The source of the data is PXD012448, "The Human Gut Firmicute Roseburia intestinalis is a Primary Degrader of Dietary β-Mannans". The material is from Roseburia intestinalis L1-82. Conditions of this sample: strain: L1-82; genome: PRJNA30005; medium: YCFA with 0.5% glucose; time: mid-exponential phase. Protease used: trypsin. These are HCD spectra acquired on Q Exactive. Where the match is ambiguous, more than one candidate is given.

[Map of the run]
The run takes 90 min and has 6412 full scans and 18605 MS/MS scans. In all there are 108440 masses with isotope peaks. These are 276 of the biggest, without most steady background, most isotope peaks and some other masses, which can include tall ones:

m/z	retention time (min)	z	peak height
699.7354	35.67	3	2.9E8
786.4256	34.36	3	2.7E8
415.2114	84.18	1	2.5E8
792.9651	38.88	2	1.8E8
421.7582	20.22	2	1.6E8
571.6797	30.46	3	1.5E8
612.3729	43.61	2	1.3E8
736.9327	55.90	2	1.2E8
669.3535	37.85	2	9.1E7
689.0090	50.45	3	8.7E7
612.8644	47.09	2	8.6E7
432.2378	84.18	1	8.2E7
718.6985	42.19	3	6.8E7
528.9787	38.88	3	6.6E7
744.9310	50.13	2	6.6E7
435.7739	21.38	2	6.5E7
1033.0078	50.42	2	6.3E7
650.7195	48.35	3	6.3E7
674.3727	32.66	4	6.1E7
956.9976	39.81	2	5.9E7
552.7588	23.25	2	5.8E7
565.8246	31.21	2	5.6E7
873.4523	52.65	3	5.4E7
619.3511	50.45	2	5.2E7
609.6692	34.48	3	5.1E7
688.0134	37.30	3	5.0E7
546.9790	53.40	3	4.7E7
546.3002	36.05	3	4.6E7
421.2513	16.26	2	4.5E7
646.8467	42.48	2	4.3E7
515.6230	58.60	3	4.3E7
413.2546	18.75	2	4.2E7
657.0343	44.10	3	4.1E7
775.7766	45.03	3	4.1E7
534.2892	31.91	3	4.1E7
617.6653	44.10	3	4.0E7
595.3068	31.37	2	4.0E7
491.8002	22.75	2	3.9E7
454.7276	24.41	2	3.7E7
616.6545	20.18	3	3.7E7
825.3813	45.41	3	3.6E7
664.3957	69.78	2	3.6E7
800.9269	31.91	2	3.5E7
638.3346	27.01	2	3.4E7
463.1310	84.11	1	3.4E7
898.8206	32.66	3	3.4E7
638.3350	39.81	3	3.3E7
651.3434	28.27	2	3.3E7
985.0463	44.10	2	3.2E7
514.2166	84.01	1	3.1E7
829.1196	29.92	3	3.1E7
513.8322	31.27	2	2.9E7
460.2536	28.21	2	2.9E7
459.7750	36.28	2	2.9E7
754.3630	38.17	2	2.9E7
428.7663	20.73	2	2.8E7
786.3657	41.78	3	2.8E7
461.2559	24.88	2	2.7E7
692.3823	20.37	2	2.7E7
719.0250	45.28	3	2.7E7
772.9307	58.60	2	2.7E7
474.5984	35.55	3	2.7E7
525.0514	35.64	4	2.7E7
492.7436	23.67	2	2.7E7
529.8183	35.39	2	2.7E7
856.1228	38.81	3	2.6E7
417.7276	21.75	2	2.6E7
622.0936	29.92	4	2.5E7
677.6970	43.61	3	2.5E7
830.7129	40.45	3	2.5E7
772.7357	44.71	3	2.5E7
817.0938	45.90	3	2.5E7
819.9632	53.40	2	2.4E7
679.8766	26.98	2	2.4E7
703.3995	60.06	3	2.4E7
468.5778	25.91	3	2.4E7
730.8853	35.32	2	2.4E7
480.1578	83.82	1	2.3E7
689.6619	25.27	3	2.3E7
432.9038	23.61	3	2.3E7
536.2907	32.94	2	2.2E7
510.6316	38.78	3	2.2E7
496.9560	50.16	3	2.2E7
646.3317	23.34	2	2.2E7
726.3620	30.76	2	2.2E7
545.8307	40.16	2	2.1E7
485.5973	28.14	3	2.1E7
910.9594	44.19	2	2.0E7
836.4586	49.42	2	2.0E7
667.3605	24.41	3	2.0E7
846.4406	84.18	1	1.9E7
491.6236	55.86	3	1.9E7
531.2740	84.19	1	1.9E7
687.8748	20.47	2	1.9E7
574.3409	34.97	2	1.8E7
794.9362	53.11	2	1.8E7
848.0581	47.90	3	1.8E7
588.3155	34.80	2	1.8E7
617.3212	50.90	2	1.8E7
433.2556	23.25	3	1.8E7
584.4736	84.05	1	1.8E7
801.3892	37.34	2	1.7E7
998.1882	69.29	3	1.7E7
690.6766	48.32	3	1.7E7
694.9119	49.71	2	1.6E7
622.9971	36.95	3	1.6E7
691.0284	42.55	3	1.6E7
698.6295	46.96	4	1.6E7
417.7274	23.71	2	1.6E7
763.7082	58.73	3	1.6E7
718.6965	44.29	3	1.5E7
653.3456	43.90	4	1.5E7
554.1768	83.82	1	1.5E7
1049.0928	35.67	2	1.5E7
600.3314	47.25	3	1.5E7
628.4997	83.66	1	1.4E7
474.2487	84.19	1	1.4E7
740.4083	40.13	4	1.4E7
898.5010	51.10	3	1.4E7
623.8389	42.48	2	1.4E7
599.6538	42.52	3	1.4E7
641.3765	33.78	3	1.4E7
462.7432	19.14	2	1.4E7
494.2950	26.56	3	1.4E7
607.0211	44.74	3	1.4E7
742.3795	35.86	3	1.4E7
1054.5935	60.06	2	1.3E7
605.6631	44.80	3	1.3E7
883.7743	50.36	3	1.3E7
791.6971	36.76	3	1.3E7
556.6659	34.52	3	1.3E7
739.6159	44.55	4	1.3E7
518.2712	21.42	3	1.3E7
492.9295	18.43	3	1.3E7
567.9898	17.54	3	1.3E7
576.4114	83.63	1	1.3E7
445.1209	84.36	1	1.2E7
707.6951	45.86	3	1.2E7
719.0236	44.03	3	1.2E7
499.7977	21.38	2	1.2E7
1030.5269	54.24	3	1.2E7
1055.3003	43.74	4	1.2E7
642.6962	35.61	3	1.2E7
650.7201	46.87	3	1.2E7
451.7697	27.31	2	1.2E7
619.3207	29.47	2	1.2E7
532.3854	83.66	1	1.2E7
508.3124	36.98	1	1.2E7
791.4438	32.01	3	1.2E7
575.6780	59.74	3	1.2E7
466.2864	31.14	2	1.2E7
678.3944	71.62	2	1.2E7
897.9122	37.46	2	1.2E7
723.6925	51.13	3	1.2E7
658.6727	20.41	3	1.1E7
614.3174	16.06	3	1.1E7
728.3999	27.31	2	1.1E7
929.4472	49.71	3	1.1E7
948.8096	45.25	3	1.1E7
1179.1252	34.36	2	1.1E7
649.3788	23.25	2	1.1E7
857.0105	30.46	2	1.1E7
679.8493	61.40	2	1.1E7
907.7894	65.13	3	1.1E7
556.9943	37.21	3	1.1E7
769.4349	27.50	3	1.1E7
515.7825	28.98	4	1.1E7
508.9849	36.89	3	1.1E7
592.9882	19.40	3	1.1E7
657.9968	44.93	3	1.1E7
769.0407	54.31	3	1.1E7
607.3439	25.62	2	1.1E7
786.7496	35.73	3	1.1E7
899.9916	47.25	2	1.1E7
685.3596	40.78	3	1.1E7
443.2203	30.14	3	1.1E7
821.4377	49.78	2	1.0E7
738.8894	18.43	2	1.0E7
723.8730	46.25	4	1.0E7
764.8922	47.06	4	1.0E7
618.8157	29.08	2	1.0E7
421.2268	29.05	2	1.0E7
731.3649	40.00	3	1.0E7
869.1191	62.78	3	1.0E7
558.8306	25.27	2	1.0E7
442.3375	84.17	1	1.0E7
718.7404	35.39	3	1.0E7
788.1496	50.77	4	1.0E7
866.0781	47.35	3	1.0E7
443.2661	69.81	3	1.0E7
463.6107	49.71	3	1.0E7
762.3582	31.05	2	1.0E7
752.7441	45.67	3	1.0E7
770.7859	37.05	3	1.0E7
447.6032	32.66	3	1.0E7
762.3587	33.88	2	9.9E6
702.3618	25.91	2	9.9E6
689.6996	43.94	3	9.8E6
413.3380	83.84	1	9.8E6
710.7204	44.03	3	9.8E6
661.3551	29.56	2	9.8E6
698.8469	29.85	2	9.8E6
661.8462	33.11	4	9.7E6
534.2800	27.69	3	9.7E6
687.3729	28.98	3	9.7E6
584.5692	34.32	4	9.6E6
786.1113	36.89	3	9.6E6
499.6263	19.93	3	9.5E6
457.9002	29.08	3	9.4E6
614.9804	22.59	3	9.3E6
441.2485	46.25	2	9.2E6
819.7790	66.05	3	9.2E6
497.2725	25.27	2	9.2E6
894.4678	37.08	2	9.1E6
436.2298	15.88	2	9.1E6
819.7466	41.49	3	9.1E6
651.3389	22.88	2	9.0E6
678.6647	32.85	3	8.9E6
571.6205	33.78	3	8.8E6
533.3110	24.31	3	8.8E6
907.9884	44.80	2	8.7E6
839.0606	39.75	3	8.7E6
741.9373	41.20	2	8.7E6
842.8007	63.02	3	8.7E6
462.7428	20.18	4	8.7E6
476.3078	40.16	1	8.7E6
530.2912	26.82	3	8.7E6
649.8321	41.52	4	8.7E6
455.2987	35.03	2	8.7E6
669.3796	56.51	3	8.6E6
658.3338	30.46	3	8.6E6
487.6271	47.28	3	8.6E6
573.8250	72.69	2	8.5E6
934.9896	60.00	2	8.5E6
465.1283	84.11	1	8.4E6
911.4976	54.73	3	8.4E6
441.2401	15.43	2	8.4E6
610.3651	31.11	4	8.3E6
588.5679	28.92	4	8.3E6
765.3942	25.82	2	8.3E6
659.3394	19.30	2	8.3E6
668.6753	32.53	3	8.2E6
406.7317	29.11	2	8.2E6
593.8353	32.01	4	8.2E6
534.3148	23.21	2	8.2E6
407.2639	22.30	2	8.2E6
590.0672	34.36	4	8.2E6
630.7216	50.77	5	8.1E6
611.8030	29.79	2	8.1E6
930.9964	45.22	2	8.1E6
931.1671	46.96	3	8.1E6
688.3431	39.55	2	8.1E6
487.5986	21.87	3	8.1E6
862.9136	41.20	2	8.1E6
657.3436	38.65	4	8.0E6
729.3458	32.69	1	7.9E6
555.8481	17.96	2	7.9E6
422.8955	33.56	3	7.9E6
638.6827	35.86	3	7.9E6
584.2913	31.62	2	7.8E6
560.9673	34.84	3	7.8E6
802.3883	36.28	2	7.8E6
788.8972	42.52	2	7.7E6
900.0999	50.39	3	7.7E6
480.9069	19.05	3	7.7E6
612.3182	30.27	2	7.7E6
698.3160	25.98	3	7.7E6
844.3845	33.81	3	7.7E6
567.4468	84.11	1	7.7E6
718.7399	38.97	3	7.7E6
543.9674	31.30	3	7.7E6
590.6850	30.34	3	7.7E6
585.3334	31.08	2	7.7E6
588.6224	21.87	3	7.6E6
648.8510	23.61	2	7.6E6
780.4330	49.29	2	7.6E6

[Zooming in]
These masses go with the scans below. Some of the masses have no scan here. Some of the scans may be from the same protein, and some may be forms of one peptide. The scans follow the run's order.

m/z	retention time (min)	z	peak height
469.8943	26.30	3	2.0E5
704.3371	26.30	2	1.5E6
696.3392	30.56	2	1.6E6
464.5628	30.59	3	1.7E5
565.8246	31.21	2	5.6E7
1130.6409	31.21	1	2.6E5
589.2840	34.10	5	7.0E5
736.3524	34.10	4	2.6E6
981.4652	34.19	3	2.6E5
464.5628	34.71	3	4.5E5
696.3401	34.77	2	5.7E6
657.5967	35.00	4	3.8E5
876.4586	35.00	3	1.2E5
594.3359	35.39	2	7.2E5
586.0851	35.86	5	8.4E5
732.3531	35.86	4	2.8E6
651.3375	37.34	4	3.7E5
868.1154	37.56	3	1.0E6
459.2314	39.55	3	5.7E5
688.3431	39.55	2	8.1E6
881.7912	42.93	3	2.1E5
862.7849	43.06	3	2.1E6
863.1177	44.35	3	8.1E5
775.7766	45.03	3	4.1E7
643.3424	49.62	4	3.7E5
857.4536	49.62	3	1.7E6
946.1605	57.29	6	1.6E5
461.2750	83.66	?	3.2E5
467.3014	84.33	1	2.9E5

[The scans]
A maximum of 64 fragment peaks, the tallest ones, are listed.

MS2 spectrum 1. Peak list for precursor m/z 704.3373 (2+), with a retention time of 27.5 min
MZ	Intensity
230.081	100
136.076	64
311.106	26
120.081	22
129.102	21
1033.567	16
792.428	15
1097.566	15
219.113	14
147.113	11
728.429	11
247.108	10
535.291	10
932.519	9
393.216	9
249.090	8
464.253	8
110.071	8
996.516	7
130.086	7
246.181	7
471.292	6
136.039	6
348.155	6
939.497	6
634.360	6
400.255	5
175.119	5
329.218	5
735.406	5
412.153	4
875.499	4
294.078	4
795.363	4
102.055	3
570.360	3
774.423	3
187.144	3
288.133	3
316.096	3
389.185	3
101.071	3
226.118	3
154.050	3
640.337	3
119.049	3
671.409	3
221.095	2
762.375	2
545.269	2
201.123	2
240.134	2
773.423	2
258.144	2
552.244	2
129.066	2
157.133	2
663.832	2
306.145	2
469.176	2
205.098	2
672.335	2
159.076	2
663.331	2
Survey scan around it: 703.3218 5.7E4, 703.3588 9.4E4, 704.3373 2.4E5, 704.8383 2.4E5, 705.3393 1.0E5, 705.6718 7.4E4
What each peak is:
y1 147.113
y2 246.181
y3 393.216
y4 464.253
y5 535.291
y6 634.360
y7 735.406
y8 792.428
y9 939.497
y10 996.516
y11 1097.566
b2 311.106
b3 412.153
b4 469.176
y1-18 129.102
y1-17 130.086
y3-64 329.218
y4-64 400.255
y5-64 471.292
y6-64 570.360
y7-64 671.409
y8-64 728.429
y8-18 774.423
y9-64 875.499
y10-64 932.519
y11-64 1033.567
b2-64 247.108
b3-64 348.155
b5-64 552.244
p-64(2+) 672.335
int TG 159.076
int TV 201.123
int GF 205.098
int M[Oxidation]T-28 221.095
int GTV-18 240.134
int M[Oxidation]T 249.090
int GTV 258.144
int TGF-18 288.133
int TGF 306.145
int VAAM[Oxidation] 389.185
immonium F 120.081
immonium Y 136.076
Peptide candidates:
#1 YM[Oxidation]TGFGTVAAM[Oxidation]VK (high)
From: Fructose-1,6-bisphosphate aldolase, class II (fba, C7G5D8)

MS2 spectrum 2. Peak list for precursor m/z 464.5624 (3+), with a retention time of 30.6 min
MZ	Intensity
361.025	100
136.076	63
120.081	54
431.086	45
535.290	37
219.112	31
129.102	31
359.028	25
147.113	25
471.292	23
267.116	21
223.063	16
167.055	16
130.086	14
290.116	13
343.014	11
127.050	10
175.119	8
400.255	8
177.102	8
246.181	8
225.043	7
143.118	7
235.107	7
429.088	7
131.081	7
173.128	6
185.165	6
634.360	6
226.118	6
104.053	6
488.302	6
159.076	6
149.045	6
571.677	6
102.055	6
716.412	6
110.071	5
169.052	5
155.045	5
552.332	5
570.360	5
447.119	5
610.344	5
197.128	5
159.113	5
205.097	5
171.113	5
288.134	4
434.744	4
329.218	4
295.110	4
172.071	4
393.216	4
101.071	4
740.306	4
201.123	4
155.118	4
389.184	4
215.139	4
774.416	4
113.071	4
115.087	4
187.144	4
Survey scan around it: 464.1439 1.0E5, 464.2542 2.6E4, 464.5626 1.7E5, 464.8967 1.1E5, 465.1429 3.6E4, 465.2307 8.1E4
Relative to scan 1, this peptide measures about 15.99 Da lighter. The peaks in common include scan 1's y1, y2, y3, y5 and y6. Moved by the same mass: scan 1's b2 to 295.110.
What each peak is:
y1 147.113
y2 246.181
y3 393.216
y5 535.290
y6 634.360
b2 295.110
y1-18 129.102
y1-17 130.086
y3-64 329.218
y4-64 400.255
y5-64 471.292
y6-64 570.360
y8-18 774.416
b7-18 740.306
a2 267.116
int MTG 290.116
int VAAM[Oxidation] 389.184
immonium M 104.053
immonium F 120.081
immonium Y 136.076
Peptide candidates:
#1 YMTGFGTVAAM[Oxidation]VK (high)
From: Fructose-1,6-bisphosphate aldolase, class II (fba, C7G5D8)

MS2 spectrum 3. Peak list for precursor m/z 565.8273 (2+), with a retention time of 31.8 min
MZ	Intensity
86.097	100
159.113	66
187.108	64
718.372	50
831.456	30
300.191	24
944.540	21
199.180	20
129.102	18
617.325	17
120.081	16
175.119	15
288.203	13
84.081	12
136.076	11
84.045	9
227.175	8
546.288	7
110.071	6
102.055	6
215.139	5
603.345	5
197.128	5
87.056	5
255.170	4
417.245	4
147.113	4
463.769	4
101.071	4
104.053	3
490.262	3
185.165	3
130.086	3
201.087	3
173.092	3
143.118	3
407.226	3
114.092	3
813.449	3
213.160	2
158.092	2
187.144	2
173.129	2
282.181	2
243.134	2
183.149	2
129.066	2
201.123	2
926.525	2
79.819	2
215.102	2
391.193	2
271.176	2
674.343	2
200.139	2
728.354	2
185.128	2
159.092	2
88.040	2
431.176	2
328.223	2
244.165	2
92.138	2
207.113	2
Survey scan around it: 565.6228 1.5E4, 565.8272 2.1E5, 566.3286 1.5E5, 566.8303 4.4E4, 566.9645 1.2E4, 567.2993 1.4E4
What each peak is:
y1 175.119
y2 288.203
y3 417.245
y4 546.288
y5 617.325
y6 718.372
y7 831.456
y8 944.540
b2 187.108
b3 300.191
y1-17 158.092
y2-17 271.176
y7-18 813.449
y7-18(2+) 407.226
y8-18 926.525
y8-18(2+) 463.769
b3-18 282.181
a2 159.113
int TA 173.092
int VL-28 185.165
int LT-28 187.144
int LT-18 197.128
int LL-28 199.180
int AE 201.087
int VL 213.160
int LT 215.139
int LL 227.175
int EL 243.134
int LLT 328.223
int TAEE 431.176
immonium E-18 84.045
immonium L/I 86.097
immonium E 102.055
Peptide candidates:
#1 SVLLTAEELR (high)
From: Fructose-1,6-bisphosphate aldolase, class II (fba, C7G5D8)

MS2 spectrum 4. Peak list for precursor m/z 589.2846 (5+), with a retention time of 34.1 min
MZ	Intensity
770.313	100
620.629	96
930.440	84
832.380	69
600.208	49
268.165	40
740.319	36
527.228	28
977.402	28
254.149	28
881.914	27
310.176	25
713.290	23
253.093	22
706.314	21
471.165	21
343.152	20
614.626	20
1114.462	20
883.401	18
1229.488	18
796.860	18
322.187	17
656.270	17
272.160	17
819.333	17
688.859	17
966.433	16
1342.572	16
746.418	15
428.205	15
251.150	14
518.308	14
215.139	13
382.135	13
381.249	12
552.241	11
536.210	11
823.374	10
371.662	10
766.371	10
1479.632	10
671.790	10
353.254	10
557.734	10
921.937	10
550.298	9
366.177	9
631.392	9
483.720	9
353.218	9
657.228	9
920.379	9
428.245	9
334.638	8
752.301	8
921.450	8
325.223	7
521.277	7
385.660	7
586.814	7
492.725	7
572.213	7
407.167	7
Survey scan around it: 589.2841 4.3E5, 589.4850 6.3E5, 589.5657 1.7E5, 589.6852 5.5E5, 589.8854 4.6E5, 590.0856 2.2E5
What each peak is:
y2 310.176
y4 527.228
y5 656.270
y6 819.333
y7 920.379
y8 977.402
y9 1114.462
y9(2+) 557.734
y10 1229.488
y11 1342.572
y11(2+) 671.790
y12 1479.632
y12(2+) 740.319
y13(2+) 796.860
y14(2+) 832.380
y15(2+) 881.914
y16(2+) 930.440
y16(3+) 620.629
b4 471.165
b5 600.208
b6 713.290
b7 770.313
b7(2+) 385.660
b8 883.401
b9(2+) 492.725
y14-18(2+) 823.374
b4-64 407.167
b5-64 536.210
b7-64 706.314
b7-18 752.301
b9-18 966.433
b9-18(2+) 483.720
a5 572.213
int IT 215.139
int LH 251.150
int HD 253.093
int GIT-18 254.149
int PVA 268.165
int GIT 272.160
int ALH 322.187
int HLD 366.177
int PVAL 381.249
int HDE 382.135
int PVALH 518.308
int PVALHL 631.392
Peptide candidates:
#1 AM[Oxidation]HDELGITVPVALHLDHGTYEGC[Carbamidomethyl]YK (high)
From: Fructose-1,6-bisphosphate aldolase, class II (fba, C7G5D8)

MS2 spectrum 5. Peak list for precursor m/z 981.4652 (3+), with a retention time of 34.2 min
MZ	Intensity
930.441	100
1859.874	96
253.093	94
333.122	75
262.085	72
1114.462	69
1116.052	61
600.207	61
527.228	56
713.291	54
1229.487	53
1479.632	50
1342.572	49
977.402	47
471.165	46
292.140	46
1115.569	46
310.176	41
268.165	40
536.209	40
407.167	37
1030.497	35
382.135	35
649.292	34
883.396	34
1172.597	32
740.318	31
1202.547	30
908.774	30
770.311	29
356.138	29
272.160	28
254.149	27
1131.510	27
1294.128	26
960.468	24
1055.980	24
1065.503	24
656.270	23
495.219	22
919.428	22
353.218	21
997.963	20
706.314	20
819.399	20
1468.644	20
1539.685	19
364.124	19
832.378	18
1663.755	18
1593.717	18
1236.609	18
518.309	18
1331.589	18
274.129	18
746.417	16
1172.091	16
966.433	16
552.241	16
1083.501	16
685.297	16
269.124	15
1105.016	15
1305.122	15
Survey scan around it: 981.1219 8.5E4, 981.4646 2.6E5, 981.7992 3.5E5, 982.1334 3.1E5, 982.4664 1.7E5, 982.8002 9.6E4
The same neutral mass as scan 4, in a different charge state and at about the same time. Recurring here: that scan's y8, y9, y10, y11, y12, y12(2+), y14(2+) and y16(2+).
What each peak is:
y2 310.176
y4 527.228
y5 656.270
y8 977.402
y9 1114.462
y10 1229.487
y11 1342.572
y12 1479.632
y12(2+) 740.318
y14 1663.755
y14(2+) 832.378
y16 1859.874
y16(2+) 930.441
y18(2+) 1030.497
y21(2+) 1172.091
y22(2+) 1236.609
y23(2+) 1294.128
y24(3+) 908.774
b3 356.138
b4 471.165
b5 600.207
b6 713.291
b7 770.311
b8 883.396
b3-64 292.140
b4-64 407.167
b5-64 536.209
b6-64 649.292
b7-64 706.314
b8-64 819.399
b9-18 966.433
b10-18 1065.503
a6 685.297
int HD 253.093
int GIT-18 254.149
int PVA 268.165
int GIT 272.160
int HDE-18 364.124
int HDE 382.135
int HDEL 495.219
int PVALH 518.309
y21(2+) 13C 1172.597
Peptide candidates:
#1 AM[Oxidation]HDELGITVPVALHLDHGTYEGC[Carbamidomethyl]YK (high)
From: Fructose-1,6-bisphosphate aldolase, class II (fba, C7G5D8)

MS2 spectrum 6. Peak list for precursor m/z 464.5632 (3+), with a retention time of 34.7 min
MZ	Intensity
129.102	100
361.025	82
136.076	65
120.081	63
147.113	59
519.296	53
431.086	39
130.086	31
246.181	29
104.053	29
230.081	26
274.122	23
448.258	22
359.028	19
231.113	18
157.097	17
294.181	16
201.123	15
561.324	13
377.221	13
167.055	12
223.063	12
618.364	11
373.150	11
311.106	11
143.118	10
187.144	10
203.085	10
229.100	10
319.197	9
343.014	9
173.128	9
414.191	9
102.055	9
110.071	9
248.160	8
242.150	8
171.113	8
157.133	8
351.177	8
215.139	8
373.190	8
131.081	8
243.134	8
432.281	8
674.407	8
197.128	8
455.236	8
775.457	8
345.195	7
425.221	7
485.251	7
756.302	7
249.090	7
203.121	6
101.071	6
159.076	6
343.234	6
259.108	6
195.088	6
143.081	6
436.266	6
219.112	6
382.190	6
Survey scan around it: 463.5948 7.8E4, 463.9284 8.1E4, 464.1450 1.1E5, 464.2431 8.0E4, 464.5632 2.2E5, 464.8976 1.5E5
Against scan 1, this peptide measures about 15.99 Da lighter. Shared peaks include that scan's b2, y1 and y2. Moved by the same mass: that scan's y3 to 377.221, y4 to 448.258, y5 to 519.296, y6 to 618.364.
What each peak is:
y1 147.113
y2 246.181
y3 377.221
y4 448.258
y5 519.296
y6 618.364
b2 311.106
y1-18 129.102
y1-17 130.086
b7-18 756.302
int VAA 242.150
int AAM 274.122
int VAAM 373.190
immonium M 104.053
immonium F 120.081
immonium Y 136.076
Peptide candidates:
#1 YM[Oxidation]TGFGTVAAMVK (high)
From: Fructose-1,6-bisphosphate aldolase, class II (fba, C7G5D8)

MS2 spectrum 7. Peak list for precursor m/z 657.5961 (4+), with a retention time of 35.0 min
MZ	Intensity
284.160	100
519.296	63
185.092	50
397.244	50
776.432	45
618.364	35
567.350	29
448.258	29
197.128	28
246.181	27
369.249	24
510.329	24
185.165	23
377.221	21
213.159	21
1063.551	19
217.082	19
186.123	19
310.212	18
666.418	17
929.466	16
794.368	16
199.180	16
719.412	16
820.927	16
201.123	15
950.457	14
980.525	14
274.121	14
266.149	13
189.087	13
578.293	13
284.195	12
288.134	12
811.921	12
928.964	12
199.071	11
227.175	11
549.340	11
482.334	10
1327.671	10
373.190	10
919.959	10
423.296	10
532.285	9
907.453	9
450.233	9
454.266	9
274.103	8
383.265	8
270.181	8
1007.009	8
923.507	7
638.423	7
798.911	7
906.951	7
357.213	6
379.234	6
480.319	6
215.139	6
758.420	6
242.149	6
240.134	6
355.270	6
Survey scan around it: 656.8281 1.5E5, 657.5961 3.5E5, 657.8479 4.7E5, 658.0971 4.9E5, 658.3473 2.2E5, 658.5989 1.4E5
What each peak is: no ion series assigned
Peptide candidates: unknown

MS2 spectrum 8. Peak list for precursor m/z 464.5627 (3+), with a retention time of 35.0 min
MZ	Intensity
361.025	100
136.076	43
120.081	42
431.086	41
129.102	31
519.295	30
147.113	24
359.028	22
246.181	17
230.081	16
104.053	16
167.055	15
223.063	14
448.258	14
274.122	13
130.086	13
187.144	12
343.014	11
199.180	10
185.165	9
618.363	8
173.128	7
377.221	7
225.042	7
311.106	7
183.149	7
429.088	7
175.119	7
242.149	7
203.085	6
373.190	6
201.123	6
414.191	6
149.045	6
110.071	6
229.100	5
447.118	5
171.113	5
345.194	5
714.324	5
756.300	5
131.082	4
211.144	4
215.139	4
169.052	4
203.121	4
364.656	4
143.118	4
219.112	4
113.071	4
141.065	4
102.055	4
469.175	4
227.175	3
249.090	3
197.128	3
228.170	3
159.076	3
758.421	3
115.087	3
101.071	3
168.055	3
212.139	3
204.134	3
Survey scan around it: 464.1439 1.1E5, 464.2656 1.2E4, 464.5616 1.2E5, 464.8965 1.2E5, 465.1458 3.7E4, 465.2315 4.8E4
The same precursor as scan 6 and at about the same time. The peaks in common include that scan's b2, y1, y2, y3, y4, y5 and y6.
What each peak is:
y1 147.113
y2 246.181
y3 377.221
y4 448.258
y5 519.295
y6 618.363
b2 311.106
b4 469.175
y1-18 129.102
y1-17 130.086
y2-18 228.170
y8-18 758.421
b7-18 756.300
int VAA 242.149
int AAM 274.122
int VAAM 373.190
immonium M 104.053
immonium F 120.081
immonium Y 136.076
Peptide candidates:
#1 YM[Oxidation]TGFGTVAAMVK (high)
From: Fructose-1,6-bisphosphate aldolase, class II (fba, C7G5D8)

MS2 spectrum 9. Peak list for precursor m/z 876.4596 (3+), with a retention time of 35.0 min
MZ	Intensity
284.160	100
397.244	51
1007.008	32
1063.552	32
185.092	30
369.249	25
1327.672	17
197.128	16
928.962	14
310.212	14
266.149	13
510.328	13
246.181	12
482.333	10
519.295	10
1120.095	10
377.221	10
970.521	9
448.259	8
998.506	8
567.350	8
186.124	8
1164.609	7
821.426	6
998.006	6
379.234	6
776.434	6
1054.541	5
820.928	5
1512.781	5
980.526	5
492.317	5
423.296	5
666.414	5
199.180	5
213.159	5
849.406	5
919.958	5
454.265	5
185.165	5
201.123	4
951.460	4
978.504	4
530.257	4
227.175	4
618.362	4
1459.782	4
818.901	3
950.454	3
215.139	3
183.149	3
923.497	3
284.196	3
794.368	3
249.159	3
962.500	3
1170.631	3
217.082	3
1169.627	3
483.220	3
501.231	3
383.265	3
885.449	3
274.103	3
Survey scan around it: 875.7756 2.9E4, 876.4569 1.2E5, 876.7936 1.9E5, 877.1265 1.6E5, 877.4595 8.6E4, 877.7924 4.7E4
What each peak is: no ion series assigned
Peptide candidates: unassigned

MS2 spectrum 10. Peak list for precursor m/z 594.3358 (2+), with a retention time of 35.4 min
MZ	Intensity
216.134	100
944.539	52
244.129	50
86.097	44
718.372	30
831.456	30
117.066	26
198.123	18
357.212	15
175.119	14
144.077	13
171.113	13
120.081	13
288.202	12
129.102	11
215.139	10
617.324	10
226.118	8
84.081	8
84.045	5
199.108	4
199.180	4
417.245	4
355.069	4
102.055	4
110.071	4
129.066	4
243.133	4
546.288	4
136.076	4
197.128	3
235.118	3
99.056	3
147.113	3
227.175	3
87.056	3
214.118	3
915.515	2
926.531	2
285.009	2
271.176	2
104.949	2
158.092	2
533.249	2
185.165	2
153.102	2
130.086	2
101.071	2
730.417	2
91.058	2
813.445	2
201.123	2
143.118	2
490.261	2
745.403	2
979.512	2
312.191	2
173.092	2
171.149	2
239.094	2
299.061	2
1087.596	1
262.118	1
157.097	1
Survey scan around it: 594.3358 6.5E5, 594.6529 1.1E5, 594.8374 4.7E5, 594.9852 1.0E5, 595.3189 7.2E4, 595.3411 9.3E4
Relative to scan 3, the neutral mass is about 57.02 Da heavier. Shared peaks include that scan's y1, y2, y3, y4, y5, y6, y7 and y8. Moved by the same mass: that scan's b2 to 244.129, b3 to 357.212.
What each peak is:
y1 175.119
y2 288.202
y3 417.245
y4 546.288
y5 617.324
y6 718.372
y7 831.456
y8 944.539
b2 244.129
b3 357.212
y1-17 158.092
y2-17 271.176
y7-18 813.445
y8-18 926.531
b2-18 226.118
a1 117.066
a2 216.134
int TA 173.092
int LT-18 197.128
int LL-28 199.180
int LT 215.139
int LL 227.175
int EL 243.133
immonium E-18 84.045
immonium L/I 86.097
immonium E 102.055
Peptide candidates:
#1 [Carbamidomethyl]-SVLLTAEELR (medium)
From: Fructose-1,6-bisphosphate aldolase, class II (fba, C7G5D8), if the peptide is right

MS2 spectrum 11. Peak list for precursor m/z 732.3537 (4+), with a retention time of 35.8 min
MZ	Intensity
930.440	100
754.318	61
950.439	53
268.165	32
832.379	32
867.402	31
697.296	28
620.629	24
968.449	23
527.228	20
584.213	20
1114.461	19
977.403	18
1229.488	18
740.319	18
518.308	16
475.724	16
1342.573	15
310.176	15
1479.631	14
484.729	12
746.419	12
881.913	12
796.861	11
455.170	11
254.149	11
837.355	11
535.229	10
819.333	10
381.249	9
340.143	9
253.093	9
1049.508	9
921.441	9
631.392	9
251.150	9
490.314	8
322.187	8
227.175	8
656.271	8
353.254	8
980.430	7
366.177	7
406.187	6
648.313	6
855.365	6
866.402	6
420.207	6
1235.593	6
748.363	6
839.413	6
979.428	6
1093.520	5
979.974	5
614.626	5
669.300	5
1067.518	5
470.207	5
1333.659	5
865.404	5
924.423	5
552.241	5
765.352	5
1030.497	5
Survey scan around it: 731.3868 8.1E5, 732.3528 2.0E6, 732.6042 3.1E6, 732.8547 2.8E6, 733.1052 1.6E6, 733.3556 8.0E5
Against scan 5, this peptide measures about 15.99 Da lighter. Shared peaks include that scan's y9, y10, y11, y12, y12(2+), y14(2+), y16(2+) and y18(2+). Shifted by that mass: scan 5's b3 to 340.143, b4 to 455.170, b5 to 584.213, b6 to 697.296, b7 to 754.318.
What each peak is:
y2 310.176
y3 470.207
y4 527.228
y5 656.271
y6 819.333
y8 977.403
y9 1114.461
y10 1229.488
y11 1342.573
y12 1479.631
y12(2+) 740.319
y13(2+) 796.861
y14(2+) 832.379
y15(2+) 881.913
y16(2+) 930.440
y16(3+) 620.629
y17(2+) 979.974
y18(2+) 1030.497
b3 340.143
b4 455.170
b5 584.213
b6 697.296
b7 754.318
b8 867.402
b9 968.449
b9(2+) 484.729
b10 1067.518
y16-18(2+) 921.441
b9-18 950.439
b9-18(2+) 475.724
b10-18 1049.508
a6 669.300
a8 839.413
int LH 251.150
int HD 253.093
int PVA 268.165
int ALH 322.187
int HLD 366.177
int PVAL 381.249
int PVALH 518.308
int PVALHL 631.392
Peptide candidates:
#1 AMHDELGITVPVALHLDHGTYEGC[Carbamidomethyl]YK (high)
From: Fructose-1,6-bisphosphate aldolase, class II (fba, C7G5D8)

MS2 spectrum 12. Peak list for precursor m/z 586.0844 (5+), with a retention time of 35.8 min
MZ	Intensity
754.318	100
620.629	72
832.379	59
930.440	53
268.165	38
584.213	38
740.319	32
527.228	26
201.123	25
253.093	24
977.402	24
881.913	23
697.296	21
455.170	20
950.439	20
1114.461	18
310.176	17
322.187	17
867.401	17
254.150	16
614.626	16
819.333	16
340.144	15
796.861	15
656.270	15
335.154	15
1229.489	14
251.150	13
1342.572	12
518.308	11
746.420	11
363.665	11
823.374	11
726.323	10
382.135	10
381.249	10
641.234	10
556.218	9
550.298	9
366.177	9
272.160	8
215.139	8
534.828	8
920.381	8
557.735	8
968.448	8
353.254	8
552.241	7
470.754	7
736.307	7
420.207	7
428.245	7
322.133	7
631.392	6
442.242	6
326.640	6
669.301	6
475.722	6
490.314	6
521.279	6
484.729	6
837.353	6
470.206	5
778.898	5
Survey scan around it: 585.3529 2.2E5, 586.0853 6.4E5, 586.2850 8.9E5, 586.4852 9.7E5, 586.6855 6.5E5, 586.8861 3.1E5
The same neutral mass as scan 11, at another charge and at about the same time. Shared peaks include that scan's y10, y11, y12(2+), y13(2+), y14(2+), y15(2+), y16(2+) and y16(3+).
What each peak is:
y2 310.176
y3 470.206
y4 527.228
y5 656.270
y6 819.333
y7 920.381
y8 977.402
y9 1114.461
y9(2+) 557.735
y10 1229.489
y11 1342.572
y12(2+) 740.319
y13(2+) 796.861
y14(2+) 832.379
y15(2+) 881.913
y16(2+) 930.440
y16(3+) 620.629
b3 340.144
b4 455.170
b5 584.213
b6 697.296
b7 754.318
b8 867.401
b9 968.448
b9(2+) 484.729
y14-18(2+) 823.374
b3-18 322.133
b7-18 736.307
b9-18 950.439
b9-18(2+) 475.722
a5 556.218
a6 669.301
a7 726.323
int TV 201.123
int IT 215.139
int LH 251.150
int HD 253.093
int GIT-18 254.150
int PVA 268.165
int GIT 272.160
int ALH 322.187
int HLD 366.177
int PVAL 381.249
int HDE 382.135
int PVALH 518.308
int PVALHL 631.392
Peptide candidates:
#1 AMHDELGITVPVALHLDHGTYEGC[Carbamidomethyl]YK (high)
From: Fructose-1,6-bisphosphate aldolase, class II (fba, C7G5D8)

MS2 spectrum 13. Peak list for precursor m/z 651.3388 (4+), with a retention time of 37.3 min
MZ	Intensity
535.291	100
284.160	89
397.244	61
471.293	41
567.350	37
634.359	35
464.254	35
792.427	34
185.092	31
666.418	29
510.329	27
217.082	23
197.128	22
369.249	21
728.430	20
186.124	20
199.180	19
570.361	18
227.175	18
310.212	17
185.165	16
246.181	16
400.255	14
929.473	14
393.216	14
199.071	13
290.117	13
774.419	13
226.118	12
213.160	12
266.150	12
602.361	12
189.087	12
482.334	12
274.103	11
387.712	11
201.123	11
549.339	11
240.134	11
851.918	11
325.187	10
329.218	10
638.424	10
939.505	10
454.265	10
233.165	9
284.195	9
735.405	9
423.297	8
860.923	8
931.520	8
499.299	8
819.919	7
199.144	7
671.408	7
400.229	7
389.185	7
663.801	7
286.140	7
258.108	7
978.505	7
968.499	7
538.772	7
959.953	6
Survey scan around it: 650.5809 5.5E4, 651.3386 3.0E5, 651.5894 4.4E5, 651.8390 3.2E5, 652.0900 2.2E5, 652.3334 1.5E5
Against scan 1, this peptide measures about 1194.67 Da heavier. Shared peaks include that scan's y2, y3, y4, y5, y6, y7 and y8.
What each peak is:
y2 246.181
y3 393.216
y4 464.254
y5 535.291
y6 634.359
y7 735.405
y8 792.427
y17(2+) 860.923
b2 185.092
b3 284.160
b4 397.244
b5 510.329
b6 567.350
b7 666.418
y3-64 329.218
y4-64 400.255
y5-64 471.293
y6-64 570.361
y7-64 671.408
y8-64 728.430
y8-18 774.419
y8-18(2+) 387.712
y10-18 978.505
y17-18(2+) 851.918
y19-18(2+) 959.953
b3-18 266.150
b6-18 549.339
a4 369.249
a5 482.334
a7 638.424
int VI-28 185.165
int GK 186.124
int SE-28 189.087
int PV 197.128
int SE-18 199.071
int IL-28 199.180
int TV 201.123
int VI 213.160
int SE 217.082
int IL 227.175
int EGA 258.108
int SEG 274.103
int ILG 284.195
int AAM[Oxidation] 290.117
int PVI 310.212
int VAAM[Oxidation] 389.185
int PVIL 423.297
Peptide candidates:
#1 SPVILGVSEGAGKYM[Oxidation]TGFGTVAAM[Oxidation]VK (high)
From: Fructose-1,6-bisphosphate aldolase, class II (fba, C7G5D8)

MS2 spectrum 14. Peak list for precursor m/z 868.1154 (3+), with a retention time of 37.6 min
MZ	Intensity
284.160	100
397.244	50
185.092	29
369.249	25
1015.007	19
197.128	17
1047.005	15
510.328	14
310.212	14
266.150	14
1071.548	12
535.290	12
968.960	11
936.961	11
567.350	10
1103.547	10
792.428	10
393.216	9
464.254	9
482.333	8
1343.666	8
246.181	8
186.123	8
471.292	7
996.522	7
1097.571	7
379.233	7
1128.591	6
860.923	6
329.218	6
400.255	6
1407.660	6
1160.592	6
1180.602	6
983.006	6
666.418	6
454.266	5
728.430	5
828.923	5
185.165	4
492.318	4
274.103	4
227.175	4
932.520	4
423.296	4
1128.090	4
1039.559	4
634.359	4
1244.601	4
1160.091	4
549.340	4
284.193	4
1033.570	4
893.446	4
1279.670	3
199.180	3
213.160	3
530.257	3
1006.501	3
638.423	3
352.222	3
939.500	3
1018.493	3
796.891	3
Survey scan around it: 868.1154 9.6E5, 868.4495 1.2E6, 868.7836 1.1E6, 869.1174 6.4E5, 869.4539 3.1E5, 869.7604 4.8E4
Same neutral mass as scan 13, in a different charge state and at about the same time. The peaks in common include that scan's b7, y2, y3, y4, y5, y6, y8 and y17(2+).
What each peak is:
y2 246.181
y3 393.216
y4 464.254
y5 535.290
y6 634.359
y8 792.428
y10 996.522
y11 1097.571
y12 1244.601
y13 1407.660
y15(2+) 796.891
y17(2+) 860.923
y19(2+) 968.960
y20(2+) 1018.493
y21(2+) 1047.005
y22(2+) 1103.547
y23(2+) 1160.091
b2 185.092
b3 284.160
b4 397.244
b5 510.328
b6 567.350
b7 666.418
y3-64 329.218
y4-64 400.255
y5-64 471.292
y8-64 728.430
y10-64 932.520
y11-64 1033.570
y12-64 1180.602
y13-64 1343.666
y17-64(2+) 828.923
y19-64(2+) 936.961
y21-64(2+) 1015.007
y22-64(2+) 1071.548
y23-64(2+) 1128.090
b3-18 266.150
b4-18 379.233
b5-18 492.318
b6-18 549.340
a4 369.249
a5 482.333
a7 638.423
int VI-28 185.165
int GK 186.123
int PV 197.128
int IL-28 199.180
int VI 213.160
int IL 227.175
int SEG 274.103
int PVI 310.212
int PVIL 423.296
y23-64(2+) 13C 1128.591
y23(2+) 13C 1160.592
Peptide candidates:
#1 SPVILGVSEGAGKYM[Oxidation]TGFGTVAAM[Oxidation]VK (high)
From: Fructose-1,6-bisphosphate aldolase, class II (fba, C7G5D8)

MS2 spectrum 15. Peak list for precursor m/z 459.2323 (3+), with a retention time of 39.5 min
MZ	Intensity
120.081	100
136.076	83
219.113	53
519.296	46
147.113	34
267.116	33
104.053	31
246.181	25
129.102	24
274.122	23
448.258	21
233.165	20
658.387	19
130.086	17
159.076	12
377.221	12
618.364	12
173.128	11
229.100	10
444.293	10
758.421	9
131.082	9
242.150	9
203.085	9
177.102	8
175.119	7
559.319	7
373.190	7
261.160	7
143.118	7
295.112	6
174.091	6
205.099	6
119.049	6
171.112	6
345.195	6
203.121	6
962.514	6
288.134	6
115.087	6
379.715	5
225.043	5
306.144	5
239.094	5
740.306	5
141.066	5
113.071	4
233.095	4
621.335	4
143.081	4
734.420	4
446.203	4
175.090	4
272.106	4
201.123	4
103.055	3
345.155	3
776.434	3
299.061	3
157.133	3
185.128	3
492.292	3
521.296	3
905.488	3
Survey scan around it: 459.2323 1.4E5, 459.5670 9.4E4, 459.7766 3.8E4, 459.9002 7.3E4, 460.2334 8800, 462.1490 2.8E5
Against scan 2, the neutral mass is about 15.99 Da lighter. The peaks in common include that scan's b2, y1 and y2. Shifted by that mass: that scan's y3 to 377.221, y5 to 519.296, y6 to 618.364.
What each peak is:
y1 147.113
y2 246.181
y3 377.221
y4 448.258
y5 519.296
y6 618.364
y8 776.434
b2 295.112
y1-18 129.102
y1-17 130.086
y8-18 758.421
y8-18(2+) 379.715
y9-18 905.488
y10-18 962.514
b7-18 740.306
a2 267.116
int AA-28 115.087
int TG-28 131.082
int TG-18 141.066
int AA 143.081
int VA-28 143.118
int TG 159.076
int VA 171.112
int TV-28 173.128
int AM-28 175.090
int GF-28 177.102
int TV 201.123
int AM 203.085
int GF 205.099
int MT 233.095
int VAA 242.150
int AAM 274.122
int TGF-18 288.134
int TGF 306.144
int VAAM 373.190
immonium M 104.053
immonium F 120.081
immonium Y 136.076
Peptide candidates:
#1 YMTGFGTVAAMVK (high)
From: Fructose-1,6-bisphosphate aldolase, class II (fba, C7G5D8)

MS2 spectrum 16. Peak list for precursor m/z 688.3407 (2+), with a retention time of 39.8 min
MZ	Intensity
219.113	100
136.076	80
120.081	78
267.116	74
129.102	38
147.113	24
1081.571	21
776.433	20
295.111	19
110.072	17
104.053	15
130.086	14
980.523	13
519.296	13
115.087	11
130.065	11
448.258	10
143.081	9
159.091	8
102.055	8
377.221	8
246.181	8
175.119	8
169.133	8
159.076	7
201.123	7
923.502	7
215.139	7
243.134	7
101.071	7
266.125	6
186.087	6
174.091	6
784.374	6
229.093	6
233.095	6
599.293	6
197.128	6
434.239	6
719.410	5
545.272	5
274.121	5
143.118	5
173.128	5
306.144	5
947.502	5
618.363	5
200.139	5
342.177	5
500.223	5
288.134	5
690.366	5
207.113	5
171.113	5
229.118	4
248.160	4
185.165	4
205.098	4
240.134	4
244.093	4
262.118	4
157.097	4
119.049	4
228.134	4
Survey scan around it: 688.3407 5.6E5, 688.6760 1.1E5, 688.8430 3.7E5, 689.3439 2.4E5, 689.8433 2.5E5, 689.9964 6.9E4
The same neutral mass as scan 15, in a different charge state and at about the same time. Recurring here: scan 15's b2, y1, y2, y3, y4, y5, y6 and y8.
What each peak is:
y1 147.113
y2 246.181
y3 377.221
y4 448.258
y5 519.296
y6 618.363
y7 719.410
y8 776.433
y9 923.502
y10 980.523
y11 1081.571
b2 295.111
y1-18 129.102
y1-17 130.086
a2 267.116
int AA-28 115.087
int AA 143.081
int VA-28 143.118
int TG 159.076
int VA 171.113
int TV-28 173.128
int TV 201.123
int GF 205.098
int MT 233.095
int GFG 262.118
int AAM 274.121
int TGF-18 288.134
int TGF 306.144
immonium M 104.053
immonium F 120.081
immonium Y 136.076
Peptide candidates:
#1 YMTGFGTVAAMVK (high)
From: Fructose-1,6-bisphosphate aldolase, class II (fba, C7G5D8)

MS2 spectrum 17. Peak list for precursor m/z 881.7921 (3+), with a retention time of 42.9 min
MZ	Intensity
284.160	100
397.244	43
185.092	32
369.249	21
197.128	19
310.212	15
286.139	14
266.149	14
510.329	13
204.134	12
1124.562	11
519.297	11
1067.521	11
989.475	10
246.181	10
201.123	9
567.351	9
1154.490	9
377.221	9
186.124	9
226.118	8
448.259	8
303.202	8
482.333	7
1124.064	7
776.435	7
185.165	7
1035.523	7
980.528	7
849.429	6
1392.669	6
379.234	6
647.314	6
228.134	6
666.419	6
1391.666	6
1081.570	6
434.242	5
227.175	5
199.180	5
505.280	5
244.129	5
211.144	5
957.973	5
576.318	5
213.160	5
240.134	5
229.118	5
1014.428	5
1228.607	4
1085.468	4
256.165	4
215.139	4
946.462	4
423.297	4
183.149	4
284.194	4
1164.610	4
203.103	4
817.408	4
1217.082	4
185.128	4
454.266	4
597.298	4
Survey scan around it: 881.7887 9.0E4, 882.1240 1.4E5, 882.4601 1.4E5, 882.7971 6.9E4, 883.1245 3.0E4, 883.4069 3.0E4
Against scan 13, the neutral mass is about 41.03 Da heavier. Shared peaks include scan 13's b2, b3, b4, b5, b6, b7 and y2. Shifted by that mass: scan 13's y7 to 776.435 (y8 here).
What each peak is:
y2 246.181
y3 377.221
y4 448.259
y5 519.297
y8 776.435
y10 980.528
y11 1081.570
y12 1228.607
y13 1391.666
y15(2+) 817.408
y19(2+) 989.475
y21(2+) 1067.521
y22(2+) 1124.064
b2 185.092
b3 284.160
b4 397.244
b5 510.329
b6 567.351
b7 666.419
y12-64 1164.610
y21-64(2+) 1035.523
b3-18 266.149
b4-18 379.234
a3 256.165
a4 369.249
a5 482.333
int VI-28 185.165
int PV 197.128
int IL-28 199.180
int TV 201.123
int VI 213.160
int GVS-18 226.118
int IL 227.175
int GVS 244.129
int PVI 310.212
int PVIL 423.297
y22(2+) 13C 1124.562
y13 13C 1392.669
Peptide candidates:
#1 SPVILGVSEGAGK[Carbamidomethyl]YM[Oxidation]TGFGTVAAMVK (medium)
From: Fructose-1,6-bisphosphate aldolase, class II (fba, C7G5D8), if the peptide is right

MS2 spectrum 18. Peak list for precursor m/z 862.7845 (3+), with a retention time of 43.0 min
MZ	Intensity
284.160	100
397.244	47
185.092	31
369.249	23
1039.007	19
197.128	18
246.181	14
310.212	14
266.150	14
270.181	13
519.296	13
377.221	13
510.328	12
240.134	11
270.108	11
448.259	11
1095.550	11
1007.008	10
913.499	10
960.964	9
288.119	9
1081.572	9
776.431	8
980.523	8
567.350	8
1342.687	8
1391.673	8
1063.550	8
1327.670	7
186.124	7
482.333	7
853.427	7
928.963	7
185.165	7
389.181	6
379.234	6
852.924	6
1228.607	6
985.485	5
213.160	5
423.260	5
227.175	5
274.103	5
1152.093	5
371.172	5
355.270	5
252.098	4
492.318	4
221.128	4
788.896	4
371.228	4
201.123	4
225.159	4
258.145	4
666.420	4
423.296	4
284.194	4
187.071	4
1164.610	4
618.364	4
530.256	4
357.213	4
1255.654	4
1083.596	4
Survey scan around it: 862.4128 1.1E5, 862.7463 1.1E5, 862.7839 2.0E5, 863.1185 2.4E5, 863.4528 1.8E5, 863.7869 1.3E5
Compared with scan 14, this peptide measures about 15.99 Da lighter. The peaks in common include scan 14's b2, b3, b4, b5, b6, b7 and y2. Shifted by that mass: that scan's y3 to 377.221, y4 to 448.259, y5 to 519.296, y6 to 618.364, y8 to 776.431.
What each peak is:
y2 246.181
y3 377.221
y4 448.259
y5 519.296
y6 618.364
y8 776.431
y10 980.523
y11 1081.572
y12 1228.607
y13 1391.673
y15(2+) 788.896
y17(2+) 852.924
y19(2+) 960.964
y21(2+) 1039.007
y22(2+) 1095.550
y23(2+) 1152.093
b2 185.092
b3 284.160
b4 397.244
b5 510.328
b6 567.350
b7 666.420
y12-64 1164.610
y13-64 1327.670
y19-64(2+) 928.963
y21-64(2+) 1007.008
y22-64(2+) 1063.550
b3-18 266.150
b4-18 379.234
b5-18 492.318
a4 369.249
a5 482.333
int VI-28 185.165
int GK 186.124
int EG 187.071
int PV 197.128
int TV 201.123
int VI 213.160
int IL 227.175
int GTV-18 240.134
int GTV 258.145
int LGV 270.181
int SEG 274.103
int ILG 284.194
int PVI 310.212
int LGVS 357.213
int PVIL 423.296
y17(2+) 13C 853.427
Peptide candidates:
#1 SPVILGVSEGAGKYM[Oxidation]TGFGTVAAMVK (high)
From: Fructose-1,6-bisphosphate aldolase, class II (fba, C7G5D8)

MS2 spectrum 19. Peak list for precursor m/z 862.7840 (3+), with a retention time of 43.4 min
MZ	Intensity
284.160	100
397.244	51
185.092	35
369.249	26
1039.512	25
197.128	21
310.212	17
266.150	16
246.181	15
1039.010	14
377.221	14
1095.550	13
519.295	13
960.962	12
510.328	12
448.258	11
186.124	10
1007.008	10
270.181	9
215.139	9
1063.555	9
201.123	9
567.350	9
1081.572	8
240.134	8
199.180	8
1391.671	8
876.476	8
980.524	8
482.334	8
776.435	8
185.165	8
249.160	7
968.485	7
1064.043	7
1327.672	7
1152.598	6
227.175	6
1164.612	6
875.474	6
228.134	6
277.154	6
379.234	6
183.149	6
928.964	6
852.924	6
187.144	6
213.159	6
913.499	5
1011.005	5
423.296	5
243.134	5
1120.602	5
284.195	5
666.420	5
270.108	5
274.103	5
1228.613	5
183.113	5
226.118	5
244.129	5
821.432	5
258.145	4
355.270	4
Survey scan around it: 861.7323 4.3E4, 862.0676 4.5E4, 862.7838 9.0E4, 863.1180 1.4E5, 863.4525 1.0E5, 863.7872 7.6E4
Same precursor as scan 18 and at about the same time. Recurring here: that scan's y10, y11, y12, y13, y17(2+), y19(2+), y21(2+) and y22(2+).
What each peak is:
y2 246.181
y3 377.221
y4 448.258
y5 519.295
y8 776.435
y10 980.524
y11 1081.572
y12 1228.613
y13 1391.671
y17(2+) 852.924
y19(2+) 960.962
y21(2+) 1039.010
y22(2+) 1095.550
b2 185.092
b3 284.160
b4 397.244
b5 510.328
b6 567.350
b7 666.420
y11-18 1063.555
y12-64 1164.612
y13-64 1327.672
y19-64(2+) 928.964
y21-64(2+) 1007.008
b3-18 266.150
b4-18 379.234
a4 369.249
a5 482.334
int TV-18 183.113
int VI-28 185.165
int GK 186.124
int PV 197.128
int IL-28 199.180
int TV 201.123
int VI 213.159
int GVS-18 226.118
int IL 227.175
int GTV-18 240.134
int GVS 244.129
int GTV 258.145
int LGV 270.181
int SEG 274.103
int ILG 284.195
int PVI 310.212
int PVIL 423.296
y21(2+) 13C 1039.512
Peptide candidates:
#1 SPVILGVSEGAGKYM[Oxidation]TGFGTVAAMVK (high)
From: Fructose-1,6-bisphosphate aldolase, class II (fba, C7G5D8)

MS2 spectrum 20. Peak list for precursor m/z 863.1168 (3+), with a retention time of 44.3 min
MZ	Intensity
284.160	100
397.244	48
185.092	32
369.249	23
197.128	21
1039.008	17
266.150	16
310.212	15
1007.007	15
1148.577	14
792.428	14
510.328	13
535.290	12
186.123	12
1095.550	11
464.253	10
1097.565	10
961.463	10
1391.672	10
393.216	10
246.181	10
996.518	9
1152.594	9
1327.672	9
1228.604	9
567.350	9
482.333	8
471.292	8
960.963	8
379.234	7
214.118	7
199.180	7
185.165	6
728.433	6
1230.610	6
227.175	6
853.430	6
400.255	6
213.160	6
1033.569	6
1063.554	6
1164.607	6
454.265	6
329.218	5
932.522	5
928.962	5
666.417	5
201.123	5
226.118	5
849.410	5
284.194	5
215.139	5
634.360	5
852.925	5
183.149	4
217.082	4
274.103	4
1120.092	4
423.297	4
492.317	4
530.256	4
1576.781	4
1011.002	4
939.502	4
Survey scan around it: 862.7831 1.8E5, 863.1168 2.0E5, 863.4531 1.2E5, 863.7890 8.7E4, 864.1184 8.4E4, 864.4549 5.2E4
What each peak is:
y2 246.181
y3 393.216
y4 464.253
y5 535.290
y6 634.360
y8 792.428
y10 996.518
y11 1097.565
y12 1228.604
y13 1391.672
y15 1576.781
y17(2+) 852.925
y19(2+) 960.963
y21(2+) 1039.008
y22(2+) 1095.550
b2 185.092
b3 284.160
b4 397.244
b5 510.328
b6 567.350
b7 666.417
y3-64 329.218
y4-64 400.255
y5-64 471.292
y8-64 728.433
y10-64 932.522
y11-64 1033.569
y12-64 1164.607
y13-64 1327.672
y19-64(2+) 928.962
y21-64(2+) 1007.007
y22-64(2+) 1063.554
b3-18 266.150
b4-18 379.234
b5-18 492.317
a4 369.249
a5 482.333
int VI-28 185.165
int GK 186.123
int PV 197.128
int IL-28 199.180
int TV 201.123
int VI 213.160
int SE 217.082
int IL 227.175
int SEG 274.103
int PVI 310.212
int PVIL 423.297
y17(2+) 13C 853.430
y19(2+) 13C 961.463
Peptide candidates:
#1 SPVILGVSEGAGKYMTGFGTVAAM[Oxidation]VK at M+1 (high)
From: Fructose-1,6-bisphosphate aldolase, class II (fba, C7G5D8)

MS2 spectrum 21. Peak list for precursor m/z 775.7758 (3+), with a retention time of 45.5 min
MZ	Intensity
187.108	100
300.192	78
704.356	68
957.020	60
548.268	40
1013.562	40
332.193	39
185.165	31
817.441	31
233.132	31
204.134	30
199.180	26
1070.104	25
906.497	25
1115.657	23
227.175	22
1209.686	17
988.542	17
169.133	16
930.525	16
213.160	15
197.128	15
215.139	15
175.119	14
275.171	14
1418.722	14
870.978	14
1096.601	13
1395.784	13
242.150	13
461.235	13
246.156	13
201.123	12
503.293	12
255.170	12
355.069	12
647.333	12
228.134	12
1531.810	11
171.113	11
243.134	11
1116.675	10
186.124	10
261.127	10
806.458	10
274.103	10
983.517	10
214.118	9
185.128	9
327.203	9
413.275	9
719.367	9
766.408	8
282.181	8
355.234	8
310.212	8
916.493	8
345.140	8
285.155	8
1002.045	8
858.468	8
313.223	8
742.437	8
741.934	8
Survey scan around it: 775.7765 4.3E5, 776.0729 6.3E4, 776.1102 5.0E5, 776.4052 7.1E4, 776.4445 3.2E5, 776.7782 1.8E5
What each peak is:
y2 204.134
y3 275.171
y4 332.193
y5 461.235
y6 548.268
y7 647.333
y8 704.356
y9 817.441
y10 930.525
y15(2+) 741.934
y16(2+) 806.458
y17(2+) 870.978
y18(2+) 906.497
y19(2+) 957.020
y20(2+) 1013.562
y21(2+) 1070.104
b2 187.108
b3 300.192
b4 413.275
b13 1395.784
y2-18 186.124
b3-18 282.181
int PV-28 169.133
int LG 171.113
int VL-28 185.165
int PV 197.128
int LL-28 199.180
int VL 213.160
int LT 215.139
int LL 227.175
int EL 243.134
int SEG 274.103
int PVI 310.212
int SEGA 345.140
y15(2+) 13C 742.437
Peptide candidates:
#1 SVLLTAEELRSPVILGVSEGAGK (high)
From: Fructose-1,6-bisphosphate aldolase, class II (fba, C7G5D8)

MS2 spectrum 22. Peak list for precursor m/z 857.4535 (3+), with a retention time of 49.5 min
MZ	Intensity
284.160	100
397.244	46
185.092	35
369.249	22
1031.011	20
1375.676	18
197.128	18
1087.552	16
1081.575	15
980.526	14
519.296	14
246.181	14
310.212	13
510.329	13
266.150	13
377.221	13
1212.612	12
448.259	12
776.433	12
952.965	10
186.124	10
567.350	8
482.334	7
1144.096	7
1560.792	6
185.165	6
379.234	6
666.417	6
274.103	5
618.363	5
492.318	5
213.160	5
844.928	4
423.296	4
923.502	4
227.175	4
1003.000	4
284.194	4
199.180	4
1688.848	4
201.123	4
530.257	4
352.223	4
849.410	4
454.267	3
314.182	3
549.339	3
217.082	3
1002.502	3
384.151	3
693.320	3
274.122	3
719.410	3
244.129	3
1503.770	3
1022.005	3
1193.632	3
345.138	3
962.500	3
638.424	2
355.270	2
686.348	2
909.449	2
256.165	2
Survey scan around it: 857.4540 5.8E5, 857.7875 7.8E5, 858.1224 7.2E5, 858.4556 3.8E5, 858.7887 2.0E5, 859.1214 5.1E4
Relative to scan 19, this peptide measures about 15.99 Da lighter. The peaks in common include scan 19's b7, y2, y3, y4, y5, y8, y10 and y11. Shifted by that mass, divided by the ion's charge: that scan's y12 to 1212.612, y13 to 1375.676, y17(2+) to 844.928, y19(2+) to 952.965, y21(2+) to 1031.011.
What each peak is:
y2 246.181
y3 377.221
y4 448.259
y5 519.296
y6 618.363
y7 719.410
y8 776.433
y9 923.502
y10 980.526
y11 1081.575
y12 1212.612
y13 1375.676
y14 1503.770
y15 1560.792
y17 1688.848
y17(2+) 844.928
y18(2+) 909.449
y19(2+) 952.965
y20(2+) 1002.502
y21(2+) 1031.011
y22(2+) 1087.552
y23(2+) 1144.096
y24(2+) 1193.632
b2 185.092
b3 284.160
b4 397.244
b5 510.329
b6 567.350
b7 666.417
y21-18(2+) 1022.005
b3-18 266.150
b4-18 379.234
b5-18 492.318
b6-18 549.339
a3 256.165
a4 369.249
a5 482.334
a7 638.424
int VI-28 185.165
int GK 186.124
int PV 197.128
int IL-28 199.180
int TV 201.123
int VI 213.160
int SE 217.082
int IL 227.175
int GVS 244.129
int SEG 274.103
int AAM 274.122
int PVI 310.212
int GAGK 314.182
int SEGA 345.138
int PVIL 423.296
y20(2+) 13C 1003.000
Peptide candidates:
#1 SPVILGVSEGAGKYMTGFGTVAAMVK (high)
From: Fructose-1,6-bisphosphate aldolase, class II (fba, C7G5D8)

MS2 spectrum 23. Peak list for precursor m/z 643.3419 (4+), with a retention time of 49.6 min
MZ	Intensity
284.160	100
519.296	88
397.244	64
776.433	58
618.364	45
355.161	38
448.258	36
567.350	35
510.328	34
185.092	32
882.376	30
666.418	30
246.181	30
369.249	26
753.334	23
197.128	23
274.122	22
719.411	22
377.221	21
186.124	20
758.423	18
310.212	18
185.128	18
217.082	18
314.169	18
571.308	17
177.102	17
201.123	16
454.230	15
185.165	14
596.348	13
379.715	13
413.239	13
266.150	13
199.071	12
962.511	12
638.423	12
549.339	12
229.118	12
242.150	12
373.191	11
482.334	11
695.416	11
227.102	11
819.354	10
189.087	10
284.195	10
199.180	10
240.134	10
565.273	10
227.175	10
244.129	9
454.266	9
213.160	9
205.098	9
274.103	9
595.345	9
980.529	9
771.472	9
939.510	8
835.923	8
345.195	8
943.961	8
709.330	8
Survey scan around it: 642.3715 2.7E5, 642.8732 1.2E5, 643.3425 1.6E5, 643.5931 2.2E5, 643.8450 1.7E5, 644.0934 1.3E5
The same neutral mass as scan 22, at another charge and at about the same time. Recurring here: that scan's y2, y3, y4, y5, y6, y7, y8 and y10.
What each peak is:
y2 246.181
y3 377.221
y4 448.258
y5 519.296
y6 618.364
y7 719.411
y8 776.433
y10 980.529
b2 185.092
b3 284.160
b4 397.244
b5 510.328
b6 567.350
b7 666.418
b10 939.510
y8-18 758.423
y8-18(2+) 379.715
y10-18 962.511
y17-18(2+) 835.923
y19-18(2+) 943.961
b3-18 266.150
b6-18 549.339
a4 369.249
a5 482.334
a7 638.423
int GF-28 177.102
int VI-28 185.165
int GK 186.124
int SE-28 189.087
int PV 197.128
int SE-18 199.071
int IL-28 199.180
int TV 201.123
int GF 205.098
int VI 213.160
int SE 217.082
int IL 227.175
int VAA 242.150
int GVS 244.129
int SEG 274.103
int AAM 274.122
int ILG 284.195
int PVI 310.212
int VAAM 373.191
Peptide candidates:
#1 SPVILGVSEGAGKYMTGFGTVAAMVK (high)
From: Fructose-1,6-bisphosphate aldolase, class II (fba, C7G5D8)

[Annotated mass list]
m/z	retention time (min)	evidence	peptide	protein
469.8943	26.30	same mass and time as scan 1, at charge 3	YM[Oxidation]TGFGTVAAM[Oxidation]VK	fba
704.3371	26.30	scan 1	YM[Oxidation]TGFGTVAAM[Oxidation]VK	fba
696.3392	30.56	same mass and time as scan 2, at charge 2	YMTGFGTVAAM[Oxidation]VK	fba
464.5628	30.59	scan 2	YMTGFGTVAAM[Oxidation]VK	fba
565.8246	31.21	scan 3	SVLLTAEELR	fba
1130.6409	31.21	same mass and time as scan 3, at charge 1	SVLLTAEELR	fba
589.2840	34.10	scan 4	AM[Oxidation]HDELGITVPVALHLDHGTYEGC[Carbamidomethyl]YK	fba
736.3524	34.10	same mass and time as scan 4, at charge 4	AM[Oxidation]HDELGITVPVALHLDHGTYEGC[Carbamidomethyl]YK	fba
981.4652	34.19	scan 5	AM[Oxidation]HDELGITVPVALHLDHGTYEGC[Carbamidomethyl]YK	fba
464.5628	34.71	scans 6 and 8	YM[Oxidation]TGFGTVAAMVK	fba
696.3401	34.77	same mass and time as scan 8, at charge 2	YM[Oxidation]TGFGTVAAMVK	fba
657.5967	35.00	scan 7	unassigned	-
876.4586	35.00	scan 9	unassigned	-
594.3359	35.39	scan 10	[Carbamidomethyl]-SVLLTAEELR (uncertain)	fba, if the peptide is right
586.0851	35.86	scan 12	AMHDELGITVPVALHLDHGTYEGC[Carbamidomethyl]YK	fba
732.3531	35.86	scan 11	AMHDELGITVPVALHLDHGTYEGC[Carbamidomethyl]YK	fba
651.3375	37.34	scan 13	SPVILGVSEGAGKYM[Oxidation]TGFGTVAAM[Oxidation]VK	fba
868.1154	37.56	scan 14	SPVILGVSEGAGKYM[Oxidation]TGFGTVAAM[Oxidation]VK	fba
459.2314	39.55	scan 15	YMTGFGTVAAMVK	fba
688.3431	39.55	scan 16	YMTGFGTVAAMVK	fba
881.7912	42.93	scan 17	SPVILGVSEGAGK[Carbamidomethyl]YM[Oxidation]TGFGTVAAMVK (uncertain)	fba, if the peptide is right
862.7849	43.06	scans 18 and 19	SPVILGVSEGAGKYM[Oxidation]TGFGTVAAMVK	fba
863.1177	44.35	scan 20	SPVILGVSEGAGKYMTGFGTVAAM[Oxidation]VK at M+1	fba
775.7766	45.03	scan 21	SVLLTAEELRSPVILGVSEGAGK	fba
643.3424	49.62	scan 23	SPVILGVSEGAGKYMTGFGTVAAMVK	fba
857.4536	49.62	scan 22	SPVILGVSEGAGKYMTGFGTVAAMVK	fba
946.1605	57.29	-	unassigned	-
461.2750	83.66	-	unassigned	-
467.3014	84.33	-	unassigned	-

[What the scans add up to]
- Scans 1, 2, 3, 4, 5, 6, 8, 11, 12, 13, 14, 15, 16, 18, 19, 20, 21, 22 and 23: 5 peptides of Fructose-1,6-bisphosphate aldolase, class II (fba, C7G5D8). These scans cover residues 32-93 of its 288 residues. Scans 10 and 17 may belong here too.